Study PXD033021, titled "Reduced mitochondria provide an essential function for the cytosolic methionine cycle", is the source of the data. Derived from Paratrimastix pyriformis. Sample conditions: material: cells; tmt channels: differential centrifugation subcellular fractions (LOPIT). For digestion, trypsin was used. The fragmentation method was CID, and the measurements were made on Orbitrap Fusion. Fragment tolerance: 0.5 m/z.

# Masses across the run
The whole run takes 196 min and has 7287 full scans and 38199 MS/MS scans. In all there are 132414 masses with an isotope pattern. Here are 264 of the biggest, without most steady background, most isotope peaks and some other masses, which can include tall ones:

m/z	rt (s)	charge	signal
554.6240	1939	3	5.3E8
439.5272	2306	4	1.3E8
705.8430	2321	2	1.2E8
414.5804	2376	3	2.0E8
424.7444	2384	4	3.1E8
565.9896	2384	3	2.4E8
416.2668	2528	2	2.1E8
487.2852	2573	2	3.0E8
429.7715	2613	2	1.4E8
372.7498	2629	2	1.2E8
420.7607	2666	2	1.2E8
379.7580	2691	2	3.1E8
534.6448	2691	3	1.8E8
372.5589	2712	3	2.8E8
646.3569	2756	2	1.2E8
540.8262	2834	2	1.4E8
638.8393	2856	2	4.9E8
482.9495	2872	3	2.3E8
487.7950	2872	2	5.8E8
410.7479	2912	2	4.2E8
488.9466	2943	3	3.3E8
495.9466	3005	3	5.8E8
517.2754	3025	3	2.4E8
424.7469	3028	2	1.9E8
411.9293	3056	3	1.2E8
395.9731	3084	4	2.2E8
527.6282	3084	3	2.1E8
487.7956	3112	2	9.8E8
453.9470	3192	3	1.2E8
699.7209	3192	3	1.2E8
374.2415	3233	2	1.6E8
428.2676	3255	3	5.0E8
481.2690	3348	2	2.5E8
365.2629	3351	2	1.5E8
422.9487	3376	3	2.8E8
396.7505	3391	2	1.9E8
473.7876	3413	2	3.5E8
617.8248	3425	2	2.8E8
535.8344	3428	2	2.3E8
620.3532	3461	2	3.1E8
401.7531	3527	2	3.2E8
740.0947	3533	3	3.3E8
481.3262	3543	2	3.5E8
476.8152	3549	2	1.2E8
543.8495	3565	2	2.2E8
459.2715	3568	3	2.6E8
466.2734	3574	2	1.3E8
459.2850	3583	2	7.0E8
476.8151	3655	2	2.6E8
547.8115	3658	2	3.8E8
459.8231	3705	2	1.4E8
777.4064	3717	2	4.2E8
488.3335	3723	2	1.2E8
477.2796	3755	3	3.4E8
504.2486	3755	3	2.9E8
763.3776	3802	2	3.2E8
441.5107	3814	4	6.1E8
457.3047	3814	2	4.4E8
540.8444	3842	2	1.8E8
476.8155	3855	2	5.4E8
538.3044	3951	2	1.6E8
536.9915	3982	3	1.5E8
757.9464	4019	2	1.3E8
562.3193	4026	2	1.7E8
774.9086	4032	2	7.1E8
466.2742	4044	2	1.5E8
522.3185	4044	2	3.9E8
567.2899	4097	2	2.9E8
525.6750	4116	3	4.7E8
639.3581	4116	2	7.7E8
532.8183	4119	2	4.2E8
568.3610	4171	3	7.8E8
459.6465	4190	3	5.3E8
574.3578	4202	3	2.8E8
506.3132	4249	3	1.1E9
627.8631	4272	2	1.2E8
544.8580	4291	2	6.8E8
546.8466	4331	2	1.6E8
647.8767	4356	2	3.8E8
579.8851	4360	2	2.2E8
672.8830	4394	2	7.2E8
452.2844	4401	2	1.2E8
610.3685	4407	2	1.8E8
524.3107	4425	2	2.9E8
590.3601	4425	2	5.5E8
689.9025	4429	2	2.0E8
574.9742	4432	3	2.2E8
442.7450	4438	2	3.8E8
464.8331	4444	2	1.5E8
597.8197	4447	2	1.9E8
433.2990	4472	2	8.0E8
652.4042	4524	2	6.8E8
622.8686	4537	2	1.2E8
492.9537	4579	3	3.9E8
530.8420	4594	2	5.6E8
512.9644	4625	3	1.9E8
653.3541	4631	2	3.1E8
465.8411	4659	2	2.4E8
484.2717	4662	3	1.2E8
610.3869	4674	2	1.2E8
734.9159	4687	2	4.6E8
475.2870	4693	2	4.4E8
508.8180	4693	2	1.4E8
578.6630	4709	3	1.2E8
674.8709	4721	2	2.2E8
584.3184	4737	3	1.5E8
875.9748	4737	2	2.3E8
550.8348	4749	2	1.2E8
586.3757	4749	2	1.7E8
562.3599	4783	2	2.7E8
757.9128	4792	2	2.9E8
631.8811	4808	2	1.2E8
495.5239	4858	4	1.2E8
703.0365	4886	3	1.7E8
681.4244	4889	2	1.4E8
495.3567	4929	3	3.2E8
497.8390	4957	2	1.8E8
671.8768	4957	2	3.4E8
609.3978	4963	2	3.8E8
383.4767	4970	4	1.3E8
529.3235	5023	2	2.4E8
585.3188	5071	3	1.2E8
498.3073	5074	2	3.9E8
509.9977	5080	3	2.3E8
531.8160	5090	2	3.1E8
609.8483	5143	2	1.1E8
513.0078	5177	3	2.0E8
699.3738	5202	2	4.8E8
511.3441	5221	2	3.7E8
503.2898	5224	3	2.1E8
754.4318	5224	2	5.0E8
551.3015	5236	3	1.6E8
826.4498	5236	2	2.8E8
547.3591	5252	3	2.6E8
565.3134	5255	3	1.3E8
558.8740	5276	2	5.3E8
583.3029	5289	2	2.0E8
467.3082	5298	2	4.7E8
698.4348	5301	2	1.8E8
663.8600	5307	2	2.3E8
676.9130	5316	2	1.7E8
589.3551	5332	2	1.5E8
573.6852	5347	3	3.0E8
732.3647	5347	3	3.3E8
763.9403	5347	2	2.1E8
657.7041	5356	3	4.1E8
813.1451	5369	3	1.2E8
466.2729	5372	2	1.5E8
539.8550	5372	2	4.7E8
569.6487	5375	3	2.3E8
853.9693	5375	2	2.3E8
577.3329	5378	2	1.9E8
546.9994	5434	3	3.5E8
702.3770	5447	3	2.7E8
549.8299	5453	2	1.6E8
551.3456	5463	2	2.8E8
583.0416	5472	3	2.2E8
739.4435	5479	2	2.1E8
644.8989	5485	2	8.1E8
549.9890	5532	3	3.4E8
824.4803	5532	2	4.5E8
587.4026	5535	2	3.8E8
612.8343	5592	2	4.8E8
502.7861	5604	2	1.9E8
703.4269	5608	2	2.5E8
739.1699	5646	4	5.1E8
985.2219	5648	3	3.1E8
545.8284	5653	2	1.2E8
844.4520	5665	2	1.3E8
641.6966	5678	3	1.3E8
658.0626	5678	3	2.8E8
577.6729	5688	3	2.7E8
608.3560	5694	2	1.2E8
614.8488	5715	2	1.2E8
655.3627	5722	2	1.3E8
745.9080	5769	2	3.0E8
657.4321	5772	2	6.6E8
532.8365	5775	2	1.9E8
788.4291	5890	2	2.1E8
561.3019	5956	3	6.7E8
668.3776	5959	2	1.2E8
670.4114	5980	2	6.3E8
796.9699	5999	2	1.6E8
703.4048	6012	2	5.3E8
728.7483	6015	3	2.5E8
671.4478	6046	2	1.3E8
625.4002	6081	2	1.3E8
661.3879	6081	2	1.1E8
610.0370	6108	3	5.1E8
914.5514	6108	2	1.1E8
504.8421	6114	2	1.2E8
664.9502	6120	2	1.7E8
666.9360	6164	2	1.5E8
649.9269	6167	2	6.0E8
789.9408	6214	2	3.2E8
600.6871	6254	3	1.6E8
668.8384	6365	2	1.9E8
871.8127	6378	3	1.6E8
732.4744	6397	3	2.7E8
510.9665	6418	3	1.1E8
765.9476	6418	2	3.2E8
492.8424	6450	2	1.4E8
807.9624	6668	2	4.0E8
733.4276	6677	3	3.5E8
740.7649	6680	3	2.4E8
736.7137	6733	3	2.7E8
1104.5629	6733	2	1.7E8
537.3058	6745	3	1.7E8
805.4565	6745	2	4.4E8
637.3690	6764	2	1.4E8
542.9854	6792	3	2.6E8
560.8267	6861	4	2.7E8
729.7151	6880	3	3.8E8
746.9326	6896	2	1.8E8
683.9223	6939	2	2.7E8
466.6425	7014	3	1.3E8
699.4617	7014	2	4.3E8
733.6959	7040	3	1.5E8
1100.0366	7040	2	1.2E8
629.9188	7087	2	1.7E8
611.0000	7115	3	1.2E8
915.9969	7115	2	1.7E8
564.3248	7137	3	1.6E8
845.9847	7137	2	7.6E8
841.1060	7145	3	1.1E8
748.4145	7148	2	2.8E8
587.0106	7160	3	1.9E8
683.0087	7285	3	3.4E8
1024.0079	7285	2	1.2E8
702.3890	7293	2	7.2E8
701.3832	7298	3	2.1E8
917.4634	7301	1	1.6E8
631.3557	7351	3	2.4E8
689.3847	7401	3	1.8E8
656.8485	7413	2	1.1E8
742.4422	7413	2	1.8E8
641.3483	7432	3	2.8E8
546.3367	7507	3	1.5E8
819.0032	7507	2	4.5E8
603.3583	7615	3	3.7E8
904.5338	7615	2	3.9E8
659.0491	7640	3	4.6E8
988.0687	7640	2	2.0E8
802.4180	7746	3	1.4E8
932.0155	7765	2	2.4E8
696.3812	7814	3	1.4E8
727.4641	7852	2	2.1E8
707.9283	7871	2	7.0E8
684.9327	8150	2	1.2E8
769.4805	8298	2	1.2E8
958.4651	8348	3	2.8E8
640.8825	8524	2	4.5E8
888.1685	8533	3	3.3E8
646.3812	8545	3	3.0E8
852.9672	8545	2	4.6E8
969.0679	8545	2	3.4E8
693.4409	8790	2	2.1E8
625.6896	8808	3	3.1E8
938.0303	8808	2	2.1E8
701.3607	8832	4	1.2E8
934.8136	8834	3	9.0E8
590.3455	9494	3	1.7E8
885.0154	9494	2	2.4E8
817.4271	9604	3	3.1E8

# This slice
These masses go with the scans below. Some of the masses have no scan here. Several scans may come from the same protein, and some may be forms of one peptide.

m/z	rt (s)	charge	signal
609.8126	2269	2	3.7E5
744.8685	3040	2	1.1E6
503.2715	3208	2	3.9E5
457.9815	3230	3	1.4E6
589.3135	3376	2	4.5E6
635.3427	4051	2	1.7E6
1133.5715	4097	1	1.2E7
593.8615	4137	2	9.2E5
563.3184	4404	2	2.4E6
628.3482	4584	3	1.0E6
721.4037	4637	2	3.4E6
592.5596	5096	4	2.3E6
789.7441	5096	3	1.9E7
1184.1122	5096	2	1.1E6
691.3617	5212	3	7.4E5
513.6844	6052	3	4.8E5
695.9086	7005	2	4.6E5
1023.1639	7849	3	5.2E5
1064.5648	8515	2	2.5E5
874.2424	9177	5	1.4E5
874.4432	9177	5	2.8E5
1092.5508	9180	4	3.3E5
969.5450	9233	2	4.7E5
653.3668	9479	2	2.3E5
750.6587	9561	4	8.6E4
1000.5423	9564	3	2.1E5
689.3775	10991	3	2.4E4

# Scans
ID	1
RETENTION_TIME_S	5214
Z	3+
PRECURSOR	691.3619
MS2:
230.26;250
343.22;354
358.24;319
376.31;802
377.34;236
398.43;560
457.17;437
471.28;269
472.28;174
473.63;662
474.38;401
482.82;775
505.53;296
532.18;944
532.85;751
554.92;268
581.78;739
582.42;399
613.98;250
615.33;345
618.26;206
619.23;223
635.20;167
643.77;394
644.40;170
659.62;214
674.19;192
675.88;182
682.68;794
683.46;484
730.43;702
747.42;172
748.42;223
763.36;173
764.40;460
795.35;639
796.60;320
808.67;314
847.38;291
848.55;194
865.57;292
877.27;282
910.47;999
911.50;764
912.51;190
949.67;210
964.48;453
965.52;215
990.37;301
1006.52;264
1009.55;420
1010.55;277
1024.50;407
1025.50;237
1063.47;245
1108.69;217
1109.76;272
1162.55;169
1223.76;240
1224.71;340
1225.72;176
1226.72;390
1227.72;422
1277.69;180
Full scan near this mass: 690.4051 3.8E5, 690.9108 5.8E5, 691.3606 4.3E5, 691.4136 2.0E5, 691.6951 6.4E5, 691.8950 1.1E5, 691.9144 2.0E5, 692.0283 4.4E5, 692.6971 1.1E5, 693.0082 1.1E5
Assignment: (tmt)-SASEC(cam)TVVVDPQLNPAR, probability 99%
Source protein: DNA polymerase alpha subunit B (PAPYR_1453, A0ABQ8UTE1)
Assignments: {"910.47": "y(8)", "532.18": "b(8)^2", "581.78": "b(9)^2", "795.35": "y(7)", "398.43": "y(7)^2", "764.40": "b(5)", "964.48": "b(7)", "457.17": "y(4)", "1009.55": "y(9)", "343.22": "y(3)", "808.67": "b(13)^2", "505.53": "y(9)^2", "865.57": "b(14)^2", "847.38": "b(6)-H2O", "1010.55": "y(9) 13C", "554.92": "y(10)^2", "1063.47": "b(8)", "1108.69": "y(10)", "965.52": "b(7) 13C", "949.67": "b(16)^2", "848.55": "b(6)-H2O 13C", "1277.69": "b(10)", "1162.55": "b(9)"}

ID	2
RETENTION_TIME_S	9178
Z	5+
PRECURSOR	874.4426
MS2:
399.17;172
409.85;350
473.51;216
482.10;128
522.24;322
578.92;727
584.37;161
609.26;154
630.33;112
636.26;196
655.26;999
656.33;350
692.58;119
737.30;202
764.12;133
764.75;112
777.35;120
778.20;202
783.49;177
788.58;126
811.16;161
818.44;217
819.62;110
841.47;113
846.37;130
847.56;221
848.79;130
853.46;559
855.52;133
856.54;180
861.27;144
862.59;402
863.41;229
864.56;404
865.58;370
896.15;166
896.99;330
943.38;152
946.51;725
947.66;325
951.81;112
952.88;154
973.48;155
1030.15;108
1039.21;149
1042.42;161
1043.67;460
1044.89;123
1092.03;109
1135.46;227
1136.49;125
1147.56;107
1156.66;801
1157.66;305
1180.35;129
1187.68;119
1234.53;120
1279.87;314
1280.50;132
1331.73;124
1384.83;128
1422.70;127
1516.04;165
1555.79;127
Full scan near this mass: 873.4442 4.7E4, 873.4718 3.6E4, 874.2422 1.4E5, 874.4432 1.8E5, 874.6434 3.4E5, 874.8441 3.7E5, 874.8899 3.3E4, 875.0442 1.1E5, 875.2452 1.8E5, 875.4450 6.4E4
Assignment: (tmt)-SAPVAYQPIPTAEPSAPPMGVPAEYTPSPSSYNQPQVQAL selected as M+1, probability 90%
Source protein: Solute carrier family 35 member F6 (PAPYR_10365, A0ABQ8U679)
Assignments: {"655.26": "y(6)", "1156.66": "b(9)", "578.92": "b(9)^2", "946.51": "b(7)", "1043.67": "b(8)", "409.85": "b(6)^2", "656.33": "y(6) 13C", "947.66": "b(7) 13C", "1157.66": "b(9) 13C", "818.44": "b(6)", "783.49": "y(7)", "1042.42": "y(9)-H2O", "584.37": "b(4)", "1331.73": "y(12)", "1234.53": "y(11)", "819.62": "b(6) 13C", "1147.56": "y(10)"}

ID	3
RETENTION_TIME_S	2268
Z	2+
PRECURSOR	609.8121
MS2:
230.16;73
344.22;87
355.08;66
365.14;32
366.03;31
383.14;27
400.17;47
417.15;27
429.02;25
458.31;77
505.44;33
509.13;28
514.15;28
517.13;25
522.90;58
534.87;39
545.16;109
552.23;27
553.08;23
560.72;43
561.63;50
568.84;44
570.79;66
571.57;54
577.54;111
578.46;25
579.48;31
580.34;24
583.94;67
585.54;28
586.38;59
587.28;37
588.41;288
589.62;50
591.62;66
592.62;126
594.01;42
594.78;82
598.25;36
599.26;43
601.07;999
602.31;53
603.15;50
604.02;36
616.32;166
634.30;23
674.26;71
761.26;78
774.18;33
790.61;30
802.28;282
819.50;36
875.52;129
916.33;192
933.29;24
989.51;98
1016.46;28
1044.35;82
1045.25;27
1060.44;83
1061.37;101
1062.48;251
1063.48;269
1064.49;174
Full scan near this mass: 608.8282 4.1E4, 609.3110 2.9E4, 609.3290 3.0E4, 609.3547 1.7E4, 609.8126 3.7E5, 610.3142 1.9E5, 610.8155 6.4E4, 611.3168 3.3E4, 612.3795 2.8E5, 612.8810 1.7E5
Assignment: (tmt)-NNSAWNQR, probability 99%
Source protein: Protein farnesyltransferase/geranylgeranyltransferase type-1 subunit alpha (PAPYR_7841, A0ABQ8UEK9)
Assignments: {"601.07": "precursor-H2O^2", "802.28": "b(5)", "916.33": "b(6)", "616.32": "b(4)", "875.52": "y(7)", "545.16": "b(3)", "344.22": "b(1)", "1044.35": "b(7)", "761.26": "y(6)", "458.31": "b(2)", "674.26": "y(5)", "400.17": "y(3)-NH3", "599.26": "b(4)-NH3", "598.25": "b(4)-H2O", "1045.25": "b(7) 13C", "417.15": "y(3)", "517.13": "a(3)"}

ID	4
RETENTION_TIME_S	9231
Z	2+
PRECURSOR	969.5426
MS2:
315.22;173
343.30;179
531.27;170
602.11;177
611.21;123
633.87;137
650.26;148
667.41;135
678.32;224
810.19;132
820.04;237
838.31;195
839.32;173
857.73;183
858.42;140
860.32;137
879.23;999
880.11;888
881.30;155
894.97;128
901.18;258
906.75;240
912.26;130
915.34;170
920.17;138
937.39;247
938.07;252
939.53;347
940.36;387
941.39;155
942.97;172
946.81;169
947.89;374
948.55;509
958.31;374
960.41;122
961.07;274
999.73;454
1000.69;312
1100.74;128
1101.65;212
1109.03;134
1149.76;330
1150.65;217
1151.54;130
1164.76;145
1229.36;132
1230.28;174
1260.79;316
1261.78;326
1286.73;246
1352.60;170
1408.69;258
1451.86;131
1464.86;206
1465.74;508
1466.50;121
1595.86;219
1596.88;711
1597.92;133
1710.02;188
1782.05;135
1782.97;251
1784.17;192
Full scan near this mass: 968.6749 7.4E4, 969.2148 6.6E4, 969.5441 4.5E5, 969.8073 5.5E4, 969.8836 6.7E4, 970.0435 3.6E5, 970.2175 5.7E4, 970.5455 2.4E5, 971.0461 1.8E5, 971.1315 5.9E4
Assignment: (tmt)-IMGFC(cam)TPTTLVSLIR, probability 90%
Source protein: F-box domain-containing protein (PAPYR_3798, A0ABQ8ULK2)
Assignments: {"999.73": "y(9)", "939.53": "b(6)", "1260.79": "y(11)", "1000.69": "y(9) 13C", "678.32": "b(4)", "1595.86": "y(14)", "1464.86": "y(13)", "343.30": "b(1)", "315.22": "a(1)", "531.27": "b(3)", "1100.74": "y(10)", "960.41": "precursor-H2O^2"}

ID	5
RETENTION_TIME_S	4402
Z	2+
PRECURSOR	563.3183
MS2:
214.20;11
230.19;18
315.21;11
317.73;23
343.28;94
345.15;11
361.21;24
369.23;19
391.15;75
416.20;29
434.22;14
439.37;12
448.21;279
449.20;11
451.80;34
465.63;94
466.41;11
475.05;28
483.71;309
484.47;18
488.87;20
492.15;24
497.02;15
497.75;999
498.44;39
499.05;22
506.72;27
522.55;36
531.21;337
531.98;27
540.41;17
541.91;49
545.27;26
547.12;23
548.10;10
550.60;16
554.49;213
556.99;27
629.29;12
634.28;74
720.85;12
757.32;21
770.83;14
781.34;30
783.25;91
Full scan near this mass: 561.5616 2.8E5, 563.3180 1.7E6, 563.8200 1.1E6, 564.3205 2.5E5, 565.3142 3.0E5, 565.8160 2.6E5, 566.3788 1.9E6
Assignment: (tmt)-LYQM(ox)AVR, probability 55%; another sequence or form, probability 45%
Source protein: N-acetyltransferase domain-containing protein (PAPYR_8691, A0ABQ8UA30), if the peptide is right
Assignments: {"554.49": "precursor-H2O^2", "343.28": "b(1)", "783.25": "y(6)", "634.28": "b(3)", "781.34": "b(4)", "492.15": "y(4)", "345.15": "y(3)"}

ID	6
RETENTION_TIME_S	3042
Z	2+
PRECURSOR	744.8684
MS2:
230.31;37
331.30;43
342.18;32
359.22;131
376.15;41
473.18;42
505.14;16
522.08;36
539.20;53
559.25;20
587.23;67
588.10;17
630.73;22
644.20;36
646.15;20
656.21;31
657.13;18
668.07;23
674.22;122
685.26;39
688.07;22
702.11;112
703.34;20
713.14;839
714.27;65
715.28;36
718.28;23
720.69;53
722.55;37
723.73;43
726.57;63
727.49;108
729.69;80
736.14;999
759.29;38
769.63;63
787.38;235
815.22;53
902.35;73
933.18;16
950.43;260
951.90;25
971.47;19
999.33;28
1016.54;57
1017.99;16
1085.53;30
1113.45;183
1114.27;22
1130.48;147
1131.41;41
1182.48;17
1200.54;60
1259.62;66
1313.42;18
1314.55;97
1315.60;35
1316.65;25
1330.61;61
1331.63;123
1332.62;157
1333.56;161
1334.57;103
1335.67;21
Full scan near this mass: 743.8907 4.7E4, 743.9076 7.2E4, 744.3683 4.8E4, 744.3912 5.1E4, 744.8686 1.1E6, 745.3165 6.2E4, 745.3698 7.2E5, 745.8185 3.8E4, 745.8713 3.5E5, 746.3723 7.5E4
Assignment: (tmt)-ENNSIYYSNR, probability 99%
Source protein: Tetratricopeptide repeat domain 4 (PAPYR_5568, A0ABQ8UM97)
Assignments: {"736.14": "precursor-H2O^2", "950.43": "b(6)", "787.38": "b(5)", "1113.45": "b(7)", "1130.48": "y(9)", "359.22": "b(1)", "674.22": "b(4)", "702.11": "y(5)", "1314.55": "b(9)", "902.35": "y(7)", "587.23": "b(3)", "1200.54": "b(8)", "1016.54": "y(8)", "539.20": "y(4)", "331.30": "a(1)", "473.18": "b(2)", "376.15": "y(3)", "1131.41": "y(9) 13C", "685.26": "y(5)-NH3", "522.08": "y(4)-NH3", "1315.60": "b(9) 13C", "656.21": "b(4)-H2O", "1085.53": "a(7)", "999.33": "y(8)-NH3", "1114.27": "b(7) 13C", "559.25": "a(3)", "588.10": "b(3) 13C", "1182.48": "b(8)-H2O"}

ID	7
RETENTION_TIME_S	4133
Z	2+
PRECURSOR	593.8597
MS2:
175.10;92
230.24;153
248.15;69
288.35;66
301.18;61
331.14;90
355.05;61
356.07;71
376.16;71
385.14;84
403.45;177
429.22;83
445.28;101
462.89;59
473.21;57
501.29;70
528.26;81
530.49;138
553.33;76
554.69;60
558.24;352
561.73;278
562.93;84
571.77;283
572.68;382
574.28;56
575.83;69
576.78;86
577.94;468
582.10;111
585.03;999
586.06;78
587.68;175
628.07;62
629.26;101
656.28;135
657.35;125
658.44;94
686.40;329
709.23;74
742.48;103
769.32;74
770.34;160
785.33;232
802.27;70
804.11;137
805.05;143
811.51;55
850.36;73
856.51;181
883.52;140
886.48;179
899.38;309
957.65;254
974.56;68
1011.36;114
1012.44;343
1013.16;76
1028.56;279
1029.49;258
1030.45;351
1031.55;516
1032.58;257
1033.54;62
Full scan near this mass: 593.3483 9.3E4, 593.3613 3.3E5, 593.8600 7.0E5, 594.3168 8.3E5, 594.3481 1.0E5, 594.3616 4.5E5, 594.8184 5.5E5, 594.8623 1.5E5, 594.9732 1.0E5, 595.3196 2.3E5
Assignment: (tmt)-TNLQVNIR, probability 95%
Source protein: Mediator of RNA polymerase II transcription subunit 17 (PAPYR_47, A0ABQ8UUR1)
Assignments: {"585.03": "precursor-H2O^2", "558.24": "b(3)", "1012.44": "b(7)", "686.40": "b(4)", "899.38": "b(6)", "785.33": "b(5)", "856.51": "y(7)", "742.48": "y(6)", "629.26": "y(5)", "445.28": "b(2)", "175.10": "y(1)", "331.14": "b(1)", "385.14": "y(3)-NH3", "501.29": "y(4)"}

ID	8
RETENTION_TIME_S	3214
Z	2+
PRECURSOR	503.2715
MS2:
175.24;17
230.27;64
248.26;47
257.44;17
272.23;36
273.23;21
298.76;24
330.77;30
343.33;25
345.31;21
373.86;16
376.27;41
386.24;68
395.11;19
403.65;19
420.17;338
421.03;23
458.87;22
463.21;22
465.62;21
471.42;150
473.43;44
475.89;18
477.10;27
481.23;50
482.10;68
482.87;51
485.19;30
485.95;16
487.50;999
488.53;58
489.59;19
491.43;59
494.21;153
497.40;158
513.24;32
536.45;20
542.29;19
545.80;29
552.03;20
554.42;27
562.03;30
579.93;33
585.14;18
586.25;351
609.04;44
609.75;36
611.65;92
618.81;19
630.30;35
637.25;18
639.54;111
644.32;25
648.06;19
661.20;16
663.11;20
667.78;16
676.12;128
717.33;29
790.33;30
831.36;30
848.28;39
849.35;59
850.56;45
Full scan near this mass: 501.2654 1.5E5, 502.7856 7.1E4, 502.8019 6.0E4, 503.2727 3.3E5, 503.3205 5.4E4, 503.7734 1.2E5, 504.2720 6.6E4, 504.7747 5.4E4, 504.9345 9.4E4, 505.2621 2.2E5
Assignment: (tmt)-LQDMGGR, probability 90%
Source protein: Sperm flagellar protein 2 (PAPYR_6105, A0ABQ8UKY8)
Assignments: {"586.25": "b(3)", "420.17": "y(4)", "494.21": "precursor-H2O^2", "471.42": "b(2)", "831.36": "b(6)", "717.33": "b(4)", "343.33": "b(1)", "421.03": "y(4) 13C", "663.11": "y(6)"}

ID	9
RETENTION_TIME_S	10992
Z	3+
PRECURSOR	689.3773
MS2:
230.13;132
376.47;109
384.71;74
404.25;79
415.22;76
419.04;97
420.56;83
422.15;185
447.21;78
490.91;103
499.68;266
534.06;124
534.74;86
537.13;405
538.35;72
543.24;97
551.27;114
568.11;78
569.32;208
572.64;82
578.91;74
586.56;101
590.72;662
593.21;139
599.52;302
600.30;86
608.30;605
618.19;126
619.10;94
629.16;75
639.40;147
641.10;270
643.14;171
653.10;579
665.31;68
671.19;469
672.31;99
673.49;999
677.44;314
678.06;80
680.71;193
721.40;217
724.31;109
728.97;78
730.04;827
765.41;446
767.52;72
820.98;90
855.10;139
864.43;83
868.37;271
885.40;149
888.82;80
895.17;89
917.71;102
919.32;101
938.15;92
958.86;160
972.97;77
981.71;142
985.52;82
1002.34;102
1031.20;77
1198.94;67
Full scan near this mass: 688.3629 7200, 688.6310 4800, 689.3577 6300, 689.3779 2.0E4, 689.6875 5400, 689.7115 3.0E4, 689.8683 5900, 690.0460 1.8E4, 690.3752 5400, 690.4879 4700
Assignment: (tmt)-EILSNVLSLFLADC(cam)SR, probability 99%
Source protein: F-box domain-containing protein (PAPYR_5939, A0ABQ8UGK3)
Assignments: {"673.49": "b(10)^2", "730.04": "b(11)^2", "608.30": "y(5)", "765.41": "b(12)^2", "537.13": "y(4)", "599.52": "b(9)^2", "868.37": "y(7)", "641.10": "y(11)^2", "721.40": "y(6)", "422.15": "y(3)", "885.40": "b(6)", "543.24": "b(8)^2", "534.74": "y(9)^2", "404.25": "y(3)-H2O", "1198.94": "b(9)"}

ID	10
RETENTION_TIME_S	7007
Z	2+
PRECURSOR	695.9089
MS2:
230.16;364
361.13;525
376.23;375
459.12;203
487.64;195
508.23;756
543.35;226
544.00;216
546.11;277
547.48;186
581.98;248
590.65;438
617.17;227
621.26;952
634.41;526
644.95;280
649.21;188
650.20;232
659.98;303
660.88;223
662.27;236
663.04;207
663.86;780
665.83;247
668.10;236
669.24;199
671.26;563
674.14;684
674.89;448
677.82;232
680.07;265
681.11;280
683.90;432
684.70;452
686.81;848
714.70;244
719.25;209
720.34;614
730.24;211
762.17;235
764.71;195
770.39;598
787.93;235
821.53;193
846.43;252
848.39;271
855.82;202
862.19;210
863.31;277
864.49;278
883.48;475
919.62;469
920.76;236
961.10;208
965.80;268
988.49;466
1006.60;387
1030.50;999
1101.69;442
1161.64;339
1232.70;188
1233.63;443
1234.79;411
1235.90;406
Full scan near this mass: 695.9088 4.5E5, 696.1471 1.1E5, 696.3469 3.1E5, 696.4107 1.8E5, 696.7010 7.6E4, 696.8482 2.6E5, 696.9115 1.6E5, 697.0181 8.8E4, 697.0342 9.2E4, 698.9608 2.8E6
Assignment: (tmt)-MFLVQASLPR, probability 99%
Source protein: Sperm flagellar protein 2 (PAPYR_6105, A0ABQ8UKY8)
Assignments: {"1030.50": "y(9)", "621.26": "b(3)", "686.81": "precursor-H2O^2", "508.23": "b(2)", "720.34": "b(4)", "770.39": "y(7)", "671.26": "y(6)", "361.13": "b(1)", "883.48": "y(8)", "988.49": "b(7)-H2O", "1006.60": "b(7)", "848.39": "b(5)", "543.35": "y(5)"}

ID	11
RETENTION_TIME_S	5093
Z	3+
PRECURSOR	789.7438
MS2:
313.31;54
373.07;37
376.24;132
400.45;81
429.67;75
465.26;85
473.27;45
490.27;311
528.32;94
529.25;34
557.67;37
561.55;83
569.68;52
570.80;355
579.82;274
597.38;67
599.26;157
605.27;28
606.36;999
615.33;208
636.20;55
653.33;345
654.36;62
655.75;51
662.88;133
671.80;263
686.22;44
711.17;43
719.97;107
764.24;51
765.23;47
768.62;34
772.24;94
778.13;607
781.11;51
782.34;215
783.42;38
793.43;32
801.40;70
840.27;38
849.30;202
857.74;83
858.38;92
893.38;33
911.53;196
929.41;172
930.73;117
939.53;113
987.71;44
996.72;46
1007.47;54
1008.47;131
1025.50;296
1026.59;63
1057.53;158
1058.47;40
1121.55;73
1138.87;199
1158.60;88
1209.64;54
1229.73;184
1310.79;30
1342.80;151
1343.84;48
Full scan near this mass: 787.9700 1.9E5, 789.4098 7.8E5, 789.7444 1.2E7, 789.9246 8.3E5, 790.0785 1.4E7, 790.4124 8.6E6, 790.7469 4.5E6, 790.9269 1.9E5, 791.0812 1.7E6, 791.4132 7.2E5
Assignment: (tmt)-AVGAASDGAQTALNEEYNK(tmt), probability 99%
Source protein: Proteasome subunit alpha type (PAPYR_3593, A0ABQ8US79)
Assignments: {"606.36": "b(12)-H2O^2", "570.80": "b(11)-H2O^2", "653.33": "y(3)", "490.27": "y(2)", "1025.50": "y(6)", "579.82": "b(11)^2", "671.80": "b(13)^2", "782.34": "y(4)", "615.33": "b(12)^2", "911.53": "y(5)", "1229.73": "b(12)", "929.41": "b(9)", "1057.53": "b(10)", "599.26": "b(5)", "1342.80": "b(13)", "662.88": "b(13)-H2O^2", "376.24": "y(1)", "1008.47": "y(6)-NH3", "930.73": "b(17)-H2O^2", "939.53": "b(17)^2", "719.97": "y(10)^2 or b(14)-H2O^2", "528.32": "b(4)", "858.38": "b(8)", "1158.60": "b(11)", "465.26": "b(9)^2", "857.74": "b(16)^2", "400.45": "b(2)", "1121.55": "y(7)-NH3", "801.40": "b(7)", "1026.59": "y(6) 13C", "654.36": "y(3) 13C", "1209.64": "y(8)", "1007.47": "y(6)-H2O", "655.75": "y(9)^2", "1343.84": "b(13) 13C", "996.72": "b(18)^2", "473.27": "y(2)-NH3", "686.22": "b(6)", "1058.47": "b(10) 13C", "893.38": "y(5)-H2O", "793.43": "b(15)^2", "1310.79": "y(9)", "605.27": "y(8)^2"}

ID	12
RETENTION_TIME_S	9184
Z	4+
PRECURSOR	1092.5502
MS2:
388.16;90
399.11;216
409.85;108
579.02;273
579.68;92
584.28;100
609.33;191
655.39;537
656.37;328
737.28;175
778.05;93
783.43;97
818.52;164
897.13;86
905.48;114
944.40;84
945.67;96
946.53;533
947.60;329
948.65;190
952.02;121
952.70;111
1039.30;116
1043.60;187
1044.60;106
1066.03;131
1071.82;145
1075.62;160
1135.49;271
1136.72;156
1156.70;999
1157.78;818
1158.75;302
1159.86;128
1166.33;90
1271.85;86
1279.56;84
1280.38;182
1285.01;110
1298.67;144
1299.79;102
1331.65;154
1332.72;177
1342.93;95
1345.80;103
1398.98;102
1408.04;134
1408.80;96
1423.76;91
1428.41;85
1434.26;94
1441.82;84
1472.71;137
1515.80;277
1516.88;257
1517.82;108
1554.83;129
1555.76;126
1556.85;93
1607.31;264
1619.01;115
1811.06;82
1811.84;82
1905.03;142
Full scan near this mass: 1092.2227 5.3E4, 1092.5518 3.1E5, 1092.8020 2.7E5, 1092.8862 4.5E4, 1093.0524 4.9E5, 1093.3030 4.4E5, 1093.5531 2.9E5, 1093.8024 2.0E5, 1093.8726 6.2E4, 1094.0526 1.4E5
Assignment: (tmt)-SAPVAYQPIPTAEPSAPPMGVPAEYTPSPSSYNQPQVQAL, probability 90%
Source protein: Solute carrier family 35 member F6 (PAPYR_10365, A0ABQ8U679)
Assignments: {"1156.70": "b(9)", "1157.78": "b(9) 13C", "655.39": "y(6) or b(5)", "946.53": "b(7)", "947.60": "b(7) 13C", "1515.80": "y(14)", "579.02": "b(9)^2", "1516.88": "y(14) 13C", "1043.60": "b(8)", "818.52": "b(6)", "1331.65": "y(12)", "1554.83": "b(13)", "1555.76": "b(13) 13C", "409.85": "b(6)^2", "1044.60": "b(8) 13C", "584.28": "b(4)", "783.43": "y(7)", "778.05": "b(13)^2", "388.16": "b(2)"}

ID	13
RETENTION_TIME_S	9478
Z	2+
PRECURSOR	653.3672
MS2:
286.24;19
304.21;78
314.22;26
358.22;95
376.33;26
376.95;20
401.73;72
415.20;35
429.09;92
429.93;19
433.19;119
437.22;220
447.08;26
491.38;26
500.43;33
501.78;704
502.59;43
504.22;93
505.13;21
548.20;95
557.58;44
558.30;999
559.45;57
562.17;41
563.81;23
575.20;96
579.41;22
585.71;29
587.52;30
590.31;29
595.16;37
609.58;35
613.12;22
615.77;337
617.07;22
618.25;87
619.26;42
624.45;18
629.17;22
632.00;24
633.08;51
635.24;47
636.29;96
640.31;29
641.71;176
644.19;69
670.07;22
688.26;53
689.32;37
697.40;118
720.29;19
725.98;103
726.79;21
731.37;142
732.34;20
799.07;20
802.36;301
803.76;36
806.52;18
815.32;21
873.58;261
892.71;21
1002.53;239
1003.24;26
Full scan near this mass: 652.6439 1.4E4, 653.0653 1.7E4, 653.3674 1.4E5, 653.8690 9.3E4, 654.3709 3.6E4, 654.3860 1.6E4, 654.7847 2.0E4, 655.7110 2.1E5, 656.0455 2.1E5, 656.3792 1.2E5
Assignment: (tmt)-FGAILAAELDG, probability 99%
Source protein: Uncharacterized protein (PAPYR_6992, A0ABQ8UL63)
Assignments: {"802.36": "b(6)", "873.58": "b(7)", "1002.53": "b(8)", "731.37": "b(5)", "433.19": "y(4)", "575.20": "y(6)", "504.22": "y(5)", "618.25": "b(4)", "304.21": "y(3)", "688.26": "y(7)", "619.26": "b(4) 13C", "415.20": "y(4)-H2O", "590.31": "a(4)", "732.34": "b(5) 13C"}

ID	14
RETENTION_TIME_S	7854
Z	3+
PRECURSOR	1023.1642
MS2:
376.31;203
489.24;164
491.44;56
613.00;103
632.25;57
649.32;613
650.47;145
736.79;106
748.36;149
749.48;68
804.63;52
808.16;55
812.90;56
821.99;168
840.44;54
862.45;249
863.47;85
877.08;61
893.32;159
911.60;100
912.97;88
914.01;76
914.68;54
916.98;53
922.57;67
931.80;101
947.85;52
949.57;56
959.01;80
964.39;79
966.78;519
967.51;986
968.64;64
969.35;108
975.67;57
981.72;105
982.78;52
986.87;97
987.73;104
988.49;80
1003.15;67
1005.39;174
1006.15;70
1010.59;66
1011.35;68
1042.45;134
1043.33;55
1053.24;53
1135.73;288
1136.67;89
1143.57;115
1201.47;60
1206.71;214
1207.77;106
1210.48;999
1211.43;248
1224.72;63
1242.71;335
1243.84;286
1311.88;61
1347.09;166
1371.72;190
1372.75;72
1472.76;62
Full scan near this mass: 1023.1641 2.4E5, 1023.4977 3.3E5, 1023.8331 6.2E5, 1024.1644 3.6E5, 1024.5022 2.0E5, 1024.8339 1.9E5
Assignment: (tmt)-FNYGEAMTVETC(cam)TQAIC(cam)NVC(cam)LK(tmt), probability 99%
Source protein: Proteasome subunit alpha type (PAPYR_3593, A0ABQ8US79)
Assignments: {"1210.48": "b(19)^2", "649.32": "y(3)", "966.78": "b(15)^2", "1242.71": "b(9)", "1135.73": "y(7)", "1243.84": "b(9) 13C", "862.45": "y(5)", "1206.71": "y(8)", "376.31": "y(1)", "1371.72": "b(10)", "1347.09": "b(21)^2", "489.24": "y(2)", "893.32": "b(6)-H2O", "748.36": "y(4)", "650.47": "y(3) 13C", "1042.45": "b(7)", "1143.57": "b(8)", "736.79": "b(11)^2", "931.80": "b(14)^2", "911.60": "b(6)", "1136.67": "y(7) 13C", "863.47": "y(5) 13C", "1372.75": "b(10) 13C", "749.48": "y(4) 13C", "922.57": "b(14)-H2O^2", "1224.72": "b(9)-H2O", "1472.76": "b(11)", "491.44": "b(2)", "1043.33": "b(7) 13C", "840.44": "b(5)"}

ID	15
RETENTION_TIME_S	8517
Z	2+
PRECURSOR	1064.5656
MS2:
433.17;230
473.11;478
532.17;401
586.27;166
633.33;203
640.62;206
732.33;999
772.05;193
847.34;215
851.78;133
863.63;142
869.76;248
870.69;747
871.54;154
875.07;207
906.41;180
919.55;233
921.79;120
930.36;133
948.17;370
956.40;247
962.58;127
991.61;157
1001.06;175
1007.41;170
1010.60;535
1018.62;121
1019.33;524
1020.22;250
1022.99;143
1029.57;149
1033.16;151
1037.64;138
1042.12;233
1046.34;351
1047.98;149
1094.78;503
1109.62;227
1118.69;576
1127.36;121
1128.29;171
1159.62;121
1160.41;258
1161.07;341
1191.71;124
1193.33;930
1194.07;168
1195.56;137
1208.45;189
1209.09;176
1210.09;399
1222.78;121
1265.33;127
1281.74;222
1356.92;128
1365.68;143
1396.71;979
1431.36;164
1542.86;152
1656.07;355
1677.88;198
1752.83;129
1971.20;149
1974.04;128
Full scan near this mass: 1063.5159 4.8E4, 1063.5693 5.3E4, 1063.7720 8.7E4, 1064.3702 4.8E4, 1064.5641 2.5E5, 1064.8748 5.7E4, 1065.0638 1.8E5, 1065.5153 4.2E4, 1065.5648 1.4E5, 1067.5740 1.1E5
Assignment: (tmt)-GADLC(cam)C(cam)LVYDVTVGK(tmt), probability 99%
Source protein: Ras-related protein Rab-7A (PAPYR_280, A0ABQ8UVA7)
Assignments: {"732.33": "y(5)", "1396.71": "b(10)", "1118.69": "b(8)", "1010.60": "y(7)", "1019.33": "b(7)", "473.11": "b(3)", "532.17": "y(3)", "1656.07": "y(12)", "1020.22": "b(7) 13C", "433.17": "y(2)", "1109.62": "y(8)", "1281.74": "b(9)", "847.34": "y(6)", "633.33": "y(4)", "1677.88": "b(13)-H2O", "772.05": "y(11)^2", "906.41": "b(6)", "586.27": "b(4)", "1542.86": "y(11)", "1365.68": "y(10)-NH3", "1752.83": "b(14)", "1222.78": "y(9)", "921.79": "y(14)^2"}

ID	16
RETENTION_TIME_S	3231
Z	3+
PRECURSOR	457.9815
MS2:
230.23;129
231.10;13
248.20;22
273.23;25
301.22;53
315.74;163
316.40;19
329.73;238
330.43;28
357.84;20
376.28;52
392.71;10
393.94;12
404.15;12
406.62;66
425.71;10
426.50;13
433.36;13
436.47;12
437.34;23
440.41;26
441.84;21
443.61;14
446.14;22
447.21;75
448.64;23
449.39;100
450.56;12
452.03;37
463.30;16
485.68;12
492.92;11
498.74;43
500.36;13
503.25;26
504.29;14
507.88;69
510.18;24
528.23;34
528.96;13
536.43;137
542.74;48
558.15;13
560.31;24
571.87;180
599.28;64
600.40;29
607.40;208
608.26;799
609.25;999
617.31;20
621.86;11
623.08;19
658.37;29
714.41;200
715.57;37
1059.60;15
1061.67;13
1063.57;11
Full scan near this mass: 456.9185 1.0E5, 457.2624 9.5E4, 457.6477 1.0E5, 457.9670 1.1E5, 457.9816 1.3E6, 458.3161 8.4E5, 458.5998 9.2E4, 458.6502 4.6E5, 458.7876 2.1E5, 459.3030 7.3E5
Assignment: (tmt)-AK(tmt)PGLAK(tmt), probability 99%
Source protein: F-box domain-containing protein (PAPYR_3798, A0ABQ8ULK2)
Assignments: {"329.73": "b(2)^2", "714.41": "y(5)", "536.43": "y(6)^2", "447.21": "y(2)", "301.22": "b(1)", "376.28": "y(1)", "498.74": "b(6)^2", "452.03": "precursor-H2O^3", "715.57": "y(5) 13C", "658.37": "b(2)", "273.23": "a(1)", "560.31": "y(3)", "617.31": "y(4)"}

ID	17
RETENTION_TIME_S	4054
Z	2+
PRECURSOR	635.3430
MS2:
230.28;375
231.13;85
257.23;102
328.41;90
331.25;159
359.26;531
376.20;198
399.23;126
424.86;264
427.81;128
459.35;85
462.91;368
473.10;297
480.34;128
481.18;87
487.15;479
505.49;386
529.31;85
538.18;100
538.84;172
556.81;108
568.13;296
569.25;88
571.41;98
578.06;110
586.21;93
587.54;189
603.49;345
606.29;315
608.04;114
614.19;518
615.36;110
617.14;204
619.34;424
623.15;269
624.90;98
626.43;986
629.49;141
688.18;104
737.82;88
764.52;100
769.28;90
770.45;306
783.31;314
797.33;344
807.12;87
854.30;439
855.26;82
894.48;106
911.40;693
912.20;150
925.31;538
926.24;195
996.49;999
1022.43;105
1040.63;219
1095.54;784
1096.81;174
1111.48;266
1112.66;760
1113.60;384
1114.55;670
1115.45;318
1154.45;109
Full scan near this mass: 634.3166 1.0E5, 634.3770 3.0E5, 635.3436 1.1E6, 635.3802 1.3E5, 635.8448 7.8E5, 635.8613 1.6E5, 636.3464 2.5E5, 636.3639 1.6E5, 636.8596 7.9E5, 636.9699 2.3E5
Assignment: (tmt)-EQFYGAAVR, probability 95%
Source protein: Sperm flagellar protein 2 (PAPYR_6105, A0ABQ8UKY8)
Assignments: {"996.49": "b(7)", "626.43": "precursor-H2O^2", "1095.54": "b(8)", "911.40": "y(8)", "925.31": "b(6)", "359.26": "b(1)", "487.15": "b(2)", "854.30": "b(5)", "797.33": "b(4)", "606.29": "a(3)", "783.31": "y(7)", "473.10": "y(5)", "617.14": "b(3)-NH3", "926.24": "b(6) 13C", "331.25": "a(1)", "769.28": "a(4)", "855.26": "b(5) 13C"}

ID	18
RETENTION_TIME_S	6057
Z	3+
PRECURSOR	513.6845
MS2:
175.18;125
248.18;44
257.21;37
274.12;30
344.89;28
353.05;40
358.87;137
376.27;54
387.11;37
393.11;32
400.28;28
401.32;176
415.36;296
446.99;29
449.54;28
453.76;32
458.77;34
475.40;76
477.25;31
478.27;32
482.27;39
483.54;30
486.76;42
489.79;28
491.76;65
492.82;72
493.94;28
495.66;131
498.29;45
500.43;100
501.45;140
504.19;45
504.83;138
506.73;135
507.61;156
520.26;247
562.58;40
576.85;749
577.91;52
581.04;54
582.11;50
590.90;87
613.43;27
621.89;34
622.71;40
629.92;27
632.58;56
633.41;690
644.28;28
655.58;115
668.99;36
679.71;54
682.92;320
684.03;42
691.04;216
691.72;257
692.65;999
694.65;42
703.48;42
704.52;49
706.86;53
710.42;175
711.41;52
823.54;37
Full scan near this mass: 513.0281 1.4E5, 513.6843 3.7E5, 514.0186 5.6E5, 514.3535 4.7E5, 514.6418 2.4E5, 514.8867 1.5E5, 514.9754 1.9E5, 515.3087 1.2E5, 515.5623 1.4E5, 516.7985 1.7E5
Assignment: (tmt)-EK(tmt)LPLLIVR, probability 99%
Source protein: Ankyrin repeat protein (PAPYR_10248, A0ABQ8U6B9)
Assignments: {"576.85": "b(6)^2", "633.41": "b(7)^2", "682.92": "b(8)^2", "415.36": "b(3)^2", "520.26": "b(5)^2", "710.42": "y(6)", "358.87": "b(2)^2", "175.18": "y(1)", "500.43": "y(4)", "590.90": "y(8)^2", "711.41": "y(6) 13C", "823.54": "y(7)", "274.12": "y(2)", "613.43": "y(5)"}

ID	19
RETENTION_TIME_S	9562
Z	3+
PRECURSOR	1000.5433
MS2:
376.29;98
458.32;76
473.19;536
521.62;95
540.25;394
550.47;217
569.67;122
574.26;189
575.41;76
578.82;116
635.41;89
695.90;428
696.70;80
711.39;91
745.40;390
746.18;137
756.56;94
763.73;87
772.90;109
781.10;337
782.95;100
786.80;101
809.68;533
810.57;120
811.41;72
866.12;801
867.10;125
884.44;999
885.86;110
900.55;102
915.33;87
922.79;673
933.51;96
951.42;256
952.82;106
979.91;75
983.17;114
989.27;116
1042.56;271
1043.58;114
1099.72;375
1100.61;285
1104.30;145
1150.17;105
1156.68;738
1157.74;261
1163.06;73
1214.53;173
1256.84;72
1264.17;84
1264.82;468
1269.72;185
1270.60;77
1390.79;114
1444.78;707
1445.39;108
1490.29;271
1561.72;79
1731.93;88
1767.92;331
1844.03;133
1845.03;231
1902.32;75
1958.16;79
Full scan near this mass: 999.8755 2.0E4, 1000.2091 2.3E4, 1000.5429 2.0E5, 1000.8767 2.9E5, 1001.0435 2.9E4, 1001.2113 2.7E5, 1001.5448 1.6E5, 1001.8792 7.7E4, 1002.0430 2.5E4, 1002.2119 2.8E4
Assignment: (tmt)-LDNLTLDDNFVAGIIGGPDQQTPK(tmt), probability 99%
Source protein: F-box domain-containing protein (PAPYR_3798, A0ABQ8ULK2)
Assignments: {"866.12": "b(14)^2", "1156.68": "y(9)", "922.79": "b(15)^2", "473.19": "y(2)", "809.68": "b(13)^2", "695.90": "b(10)^2", "745.40": "b(11)^2", "1099.72": "y(8)", "781.10": "b(12)^2", "1100.61": "y(8) 13C", "1042.56": "y(7)", "1157.74": "y(9) 13C", "951.42": "b(16)^2", "550.47": "y(8)^2", "574.26": "y(3)", "1269.72": "y(10)", "1214.53": "y(21)^2", "1844.03": "b(15)", "578.82": "y(9)^2", "1390.79": "b(10)", "1043.58": "y(7) 13C", "376.29": "y(1)", "711.39": "y(12)-H2O^2", "635.41": "y(10)^2", "1264.17": "b(22)^2", "1958.16": "b(17)", "1270.60": "y(10) 13C", "458.32": "b(2)", "575.41": "y(3) 13C", "979.91": "b(17)^2"}

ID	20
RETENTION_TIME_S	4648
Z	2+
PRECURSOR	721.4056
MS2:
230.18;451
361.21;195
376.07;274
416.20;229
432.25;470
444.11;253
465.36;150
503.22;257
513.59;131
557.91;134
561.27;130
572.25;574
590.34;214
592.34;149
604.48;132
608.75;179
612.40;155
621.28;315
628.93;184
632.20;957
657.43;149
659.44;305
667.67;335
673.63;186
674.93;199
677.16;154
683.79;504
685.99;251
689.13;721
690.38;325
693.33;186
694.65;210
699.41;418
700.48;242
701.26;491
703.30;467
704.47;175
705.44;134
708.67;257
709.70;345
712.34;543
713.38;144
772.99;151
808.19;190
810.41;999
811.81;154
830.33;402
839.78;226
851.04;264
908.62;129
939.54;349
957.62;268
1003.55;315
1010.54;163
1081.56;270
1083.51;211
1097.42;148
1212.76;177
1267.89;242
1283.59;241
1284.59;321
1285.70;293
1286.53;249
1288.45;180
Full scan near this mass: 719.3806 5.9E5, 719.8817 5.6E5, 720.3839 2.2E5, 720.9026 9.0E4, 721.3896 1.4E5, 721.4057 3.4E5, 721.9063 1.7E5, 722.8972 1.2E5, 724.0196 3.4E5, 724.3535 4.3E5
Assignment: (tmt)-MAAEPTPGIVAR, probability 99%
Source protein: Protein farnesyltransferase/geranylgeranyltransferase type-1 subunit alpha (PAPYR_7841, A0ABQ8UEK9)
Assignments: {"810.41": "y(8)", "632.20": "b(4)", "712.34": "precursor-H2O^2", "432.25": "b(2)", "830.33": "b(6)", "939.54": "y(9)", "1081.56": "y(11)", "503.22": "b(3)", "361.21": "b(1)", "1010.54": "y(10)", "612.40": "y(6)", "1097.42": "b(9)"}

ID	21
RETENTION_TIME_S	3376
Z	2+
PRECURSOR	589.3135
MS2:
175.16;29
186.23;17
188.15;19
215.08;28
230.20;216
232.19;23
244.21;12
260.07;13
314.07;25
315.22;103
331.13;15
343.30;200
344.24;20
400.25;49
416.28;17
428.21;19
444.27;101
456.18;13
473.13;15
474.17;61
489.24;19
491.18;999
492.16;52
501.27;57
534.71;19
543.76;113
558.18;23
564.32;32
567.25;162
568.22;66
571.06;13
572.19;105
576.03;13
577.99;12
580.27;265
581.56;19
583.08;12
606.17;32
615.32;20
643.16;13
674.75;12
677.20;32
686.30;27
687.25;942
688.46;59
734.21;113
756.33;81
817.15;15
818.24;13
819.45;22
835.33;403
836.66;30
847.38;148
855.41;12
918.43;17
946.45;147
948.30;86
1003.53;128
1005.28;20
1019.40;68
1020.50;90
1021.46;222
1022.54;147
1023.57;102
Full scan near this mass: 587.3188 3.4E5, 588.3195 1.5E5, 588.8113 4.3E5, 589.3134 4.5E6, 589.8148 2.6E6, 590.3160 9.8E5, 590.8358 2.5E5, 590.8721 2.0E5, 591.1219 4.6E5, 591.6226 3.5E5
Assignment: (tmt)-LTGADC(cam)VGR, probability 99%
Source protein: F-box domain-containing protein (PAPYR_3798, A0ABQ8ULK2)
Assignments: {"491.18": "y(4)", "687.25": "b(5)", "835.33": "y(8)", "580.27": "precursor-H2O^2", "343.30": "b(1)", "847.38": "b(6)", "946.45": "b(7)", "1003.53": "b(8)", "734.21": "y(7)", "572.19": "b(4)", "315.22": "a(1)", "444.27": "b(2)", "474.17": "y(4)-NH3", "501.27": "b(3)", "492.16": "y(4) 13C", "606.17": "y(5)", "677.20": "y(6)", "175.16": "y(1)", "215.08": "y(2)-NH3", "314.07": "y(3)-NH3", "232.19": "y(2)", "819.45": "a(6)", "331.13": "y(3)"}

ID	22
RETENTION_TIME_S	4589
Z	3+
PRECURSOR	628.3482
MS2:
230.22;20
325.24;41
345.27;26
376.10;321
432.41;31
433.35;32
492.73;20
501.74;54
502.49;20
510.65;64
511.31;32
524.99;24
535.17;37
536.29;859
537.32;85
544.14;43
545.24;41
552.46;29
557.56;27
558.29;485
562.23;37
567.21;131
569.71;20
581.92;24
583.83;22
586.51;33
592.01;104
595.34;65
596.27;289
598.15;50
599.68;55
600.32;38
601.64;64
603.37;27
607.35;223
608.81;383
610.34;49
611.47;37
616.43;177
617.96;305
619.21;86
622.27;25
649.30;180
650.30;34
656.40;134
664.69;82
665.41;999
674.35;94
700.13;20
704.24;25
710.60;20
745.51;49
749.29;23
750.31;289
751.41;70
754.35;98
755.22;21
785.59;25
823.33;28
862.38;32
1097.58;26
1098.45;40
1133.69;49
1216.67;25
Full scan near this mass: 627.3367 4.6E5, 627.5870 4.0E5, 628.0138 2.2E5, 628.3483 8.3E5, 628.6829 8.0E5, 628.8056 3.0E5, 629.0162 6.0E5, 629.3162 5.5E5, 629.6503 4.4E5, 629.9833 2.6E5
Assignment: (tmt)-QSGTTGTGTITLC(cam)K(tmt), probability 99%
Source protein: DNA polymerase alpha subunit B (PAPYR_1453, A0ABQ8UTE1)
Assignments: {"665.41": "b(12)-H2O^2", "536.29": "y(2)", "558.29": "b(10)-H2O^2", "608.81": "b(11)-H2O^2", "376.10": "y(1)", "617.96": "b(11)^2", "750.31": "y(4)", "649.30": "y(3)", "567.21": "b(10)^2", "754.35": "b(13)^2 or y(13)-H2O^2", "674.35": "b(12)^2", "537.32": "y(2) 13C", "751.41": "y(4) 13C", "510.65": "b(9)^2", "1133.69": "b(10)", "650.30": "y(3) 13C", "862.38": "b(7)", "603.37": "b(4)", "704.24": "b(5)"}

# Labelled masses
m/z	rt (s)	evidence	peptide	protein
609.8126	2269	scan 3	(tmt)-NNSAWNQR	Protein farnesyltransferase/geranylgeranyltransferase type-1 subunit alpha (A0ABQ8UEK9)
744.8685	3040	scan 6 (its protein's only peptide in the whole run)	(tmt)-ENNSIYYSNR	Tetratricopeptide repeat domain 4 (A0ABQ8UM97) (rests on one peptide)
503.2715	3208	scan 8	(tmt)-LQDMGGR	Sperm flagellar protein 2 (A0ABQ8UKY8)
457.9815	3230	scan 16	(tmt)-AK(tmt)PGLAK(tmt)	F-box domain-containing protein (A0ABQ8ULK2)
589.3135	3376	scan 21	(tmt)-LTGADC(cam)VGR	F-box domain-containing protein (A0ABQ8ULK2)
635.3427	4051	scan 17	(tmt)-EQFYGAAVR	Sperm flagellar protein 2 (A0ABQ8UKY8)
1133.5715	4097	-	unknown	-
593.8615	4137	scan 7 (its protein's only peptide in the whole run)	(tmt)-TNLQVNIR	Mediator of RNA polymerase II transcription subunit 17 (A0ABQ8UUR1) (rests on one peptide)
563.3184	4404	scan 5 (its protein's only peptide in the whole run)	(tmt)-LYQM(ox)AVR (uncertain)	N-acetyltransferase domain-containing protein (A0ABQ8UA30), if the peptide is right (rests on one peptide)
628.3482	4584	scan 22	(tmt)-QSGTTGTGTITLC(cam)K(tmt)	DNA polymerase alpha subunit B (A0ABQ8UTE1)
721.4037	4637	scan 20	(tmt)-MAAEPTPGIVAR	Protein farnesyltransferase/geranylgeranyltransferase type-1 subunit alpha (A0ABQ8UEK9)
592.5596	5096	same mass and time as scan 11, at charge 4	(tmt)-AVGAASDGAQTALNEEYNK(tmt)	Proteasome subunit alpha type (A0ABQ8US79)
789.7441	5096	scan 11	(tmt)-AVGAASDGAQTALNEEYNK(tmt)	Proteasome subunit alpha type (A0ABQ8US79)
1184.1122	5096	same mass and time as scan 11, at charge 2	(tmt)-AVGAASDGAQTALNEEYNK(tmt)	Proteasome subunit alpha type (A0ABQ8US79)
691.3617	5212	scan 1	(tmt)-SASEC(cam)TVVVDPQLNPAR	DNA polymerase alpha subunit B (A0ABQ8UTE1)
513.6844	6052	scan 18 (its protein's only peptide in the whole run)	(tmt)-EK(tmt)LPLLIVR	Ankyrin repeat protein (A0ABQ8U6B9) (rests on one peptide)
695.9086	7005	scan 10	(tmt)-MFLVQASLPR	Sperm flagellar protein 2 (A0ABQ8UKY8)
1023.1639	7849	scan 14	(tmt)-FNYGEAMTVETC(cam)TQAIC(cam)NVC(cam)LK(tmt)	Proteasome subunit alpha type (A0ABQ8US79)
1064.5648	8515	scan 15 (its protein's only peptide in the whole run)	(tmt)-GADLC(cam)C(cam)LVYDVTVGK(tmt)	Ras-related protein Rab-7A (A0ABQ8UVA7) (rests on one peptide)
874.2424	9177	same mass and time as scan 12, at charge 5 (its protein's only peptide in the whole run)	(tmt)-SAPVAYQPIPTAEPSAPPMGVPAEYTPSPSSYNQPQVQAL	Solute carrier family 35 member F6 (A0ABQ8U679) (rests on one peptide)
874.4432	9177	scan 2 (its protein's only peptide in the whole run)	(tmt)-SAPVAYQPIPTAEPSAPPMGVPAEYTPSPSSYNQPQVQAL selected as M+1	Solute carrier family 35 member F6 (A0ABQ8U679) (rests on one peptide)
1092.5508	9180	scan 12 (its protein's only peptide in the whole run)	(tmt)-SAPVAYQPIPTAEPSAPPMGVPAEYTPSPSSYNQPQVQAL	Solute carrier family 35 member F6 (A0ABQ8U679) (rests on one peptide)
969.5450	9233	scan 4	(tmt)-IMGFC(cam)TPTTLVSLIR	F-box domain-containing protein (A0ABQ8ULK2)
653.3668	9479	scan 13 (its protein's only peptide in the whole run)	(tmt)-FGAILAAELDG	Uncharacterized protein (A0ABQ8UL63) (rests on one peptide)
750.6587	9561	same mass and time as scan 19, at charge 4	(tmt)-LDNLTLDDNFVAGIIGGPDQQTPK(tmt)	F-box domain-containing protein (A0ABQ8ULK2)
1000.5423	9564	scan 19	(tmt)-LDNLTLDDNFVAGIIGGPDQQTPK(tmt)	F-box domain-containing protein (A0ABQ8ULK2)
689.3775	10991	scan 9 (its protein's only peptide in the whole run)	(tmt)-EILSNVLSLFLADC(cam)SR	F-box domain-containing protein (A0ABQ8UGK3) (rests on one peptide)

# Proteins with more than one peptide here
- Scans 1 and 22: 2 peptides of DNA polymerase alpha subunit B (PAPYR_1453, A0ABQ8UTE1). These scans cover residues 55-71 and 471-484 of its 1252 residues.
- Scans 3 and 20: 2 peptides of Protein farnesyltransferase/geranylgeranyltransferase type-1 subunit alpha (PAPYR_7841, A0ABQ8UEK9). These scans cover residues 15-26 and 324-331 of its 473 residues.
- Scans 4, 16, 19 and 21: 4 peptides of F-box domain-containing protein (PAPYR_3798, A0ABQ8ULK2). These scans cover residues 14-28, 77-109 and 395-401 of its 445 residues.
- Scans 8, 10 and 17: 3 peptides of Sperm flagellar protein 2 (PAPYR_6105, A0ABQ8UKY8). These scans cover residues 1451-1457, 1599-1607 and 1624-1633 of its 1987 residues.
- Scans 11 and 14: 2 peptides of Proteasome subunit alpha type (PAPYR_3593, A0ABQ8US79). These scans cover residues 101-122 and 166-184 of its 246 residues.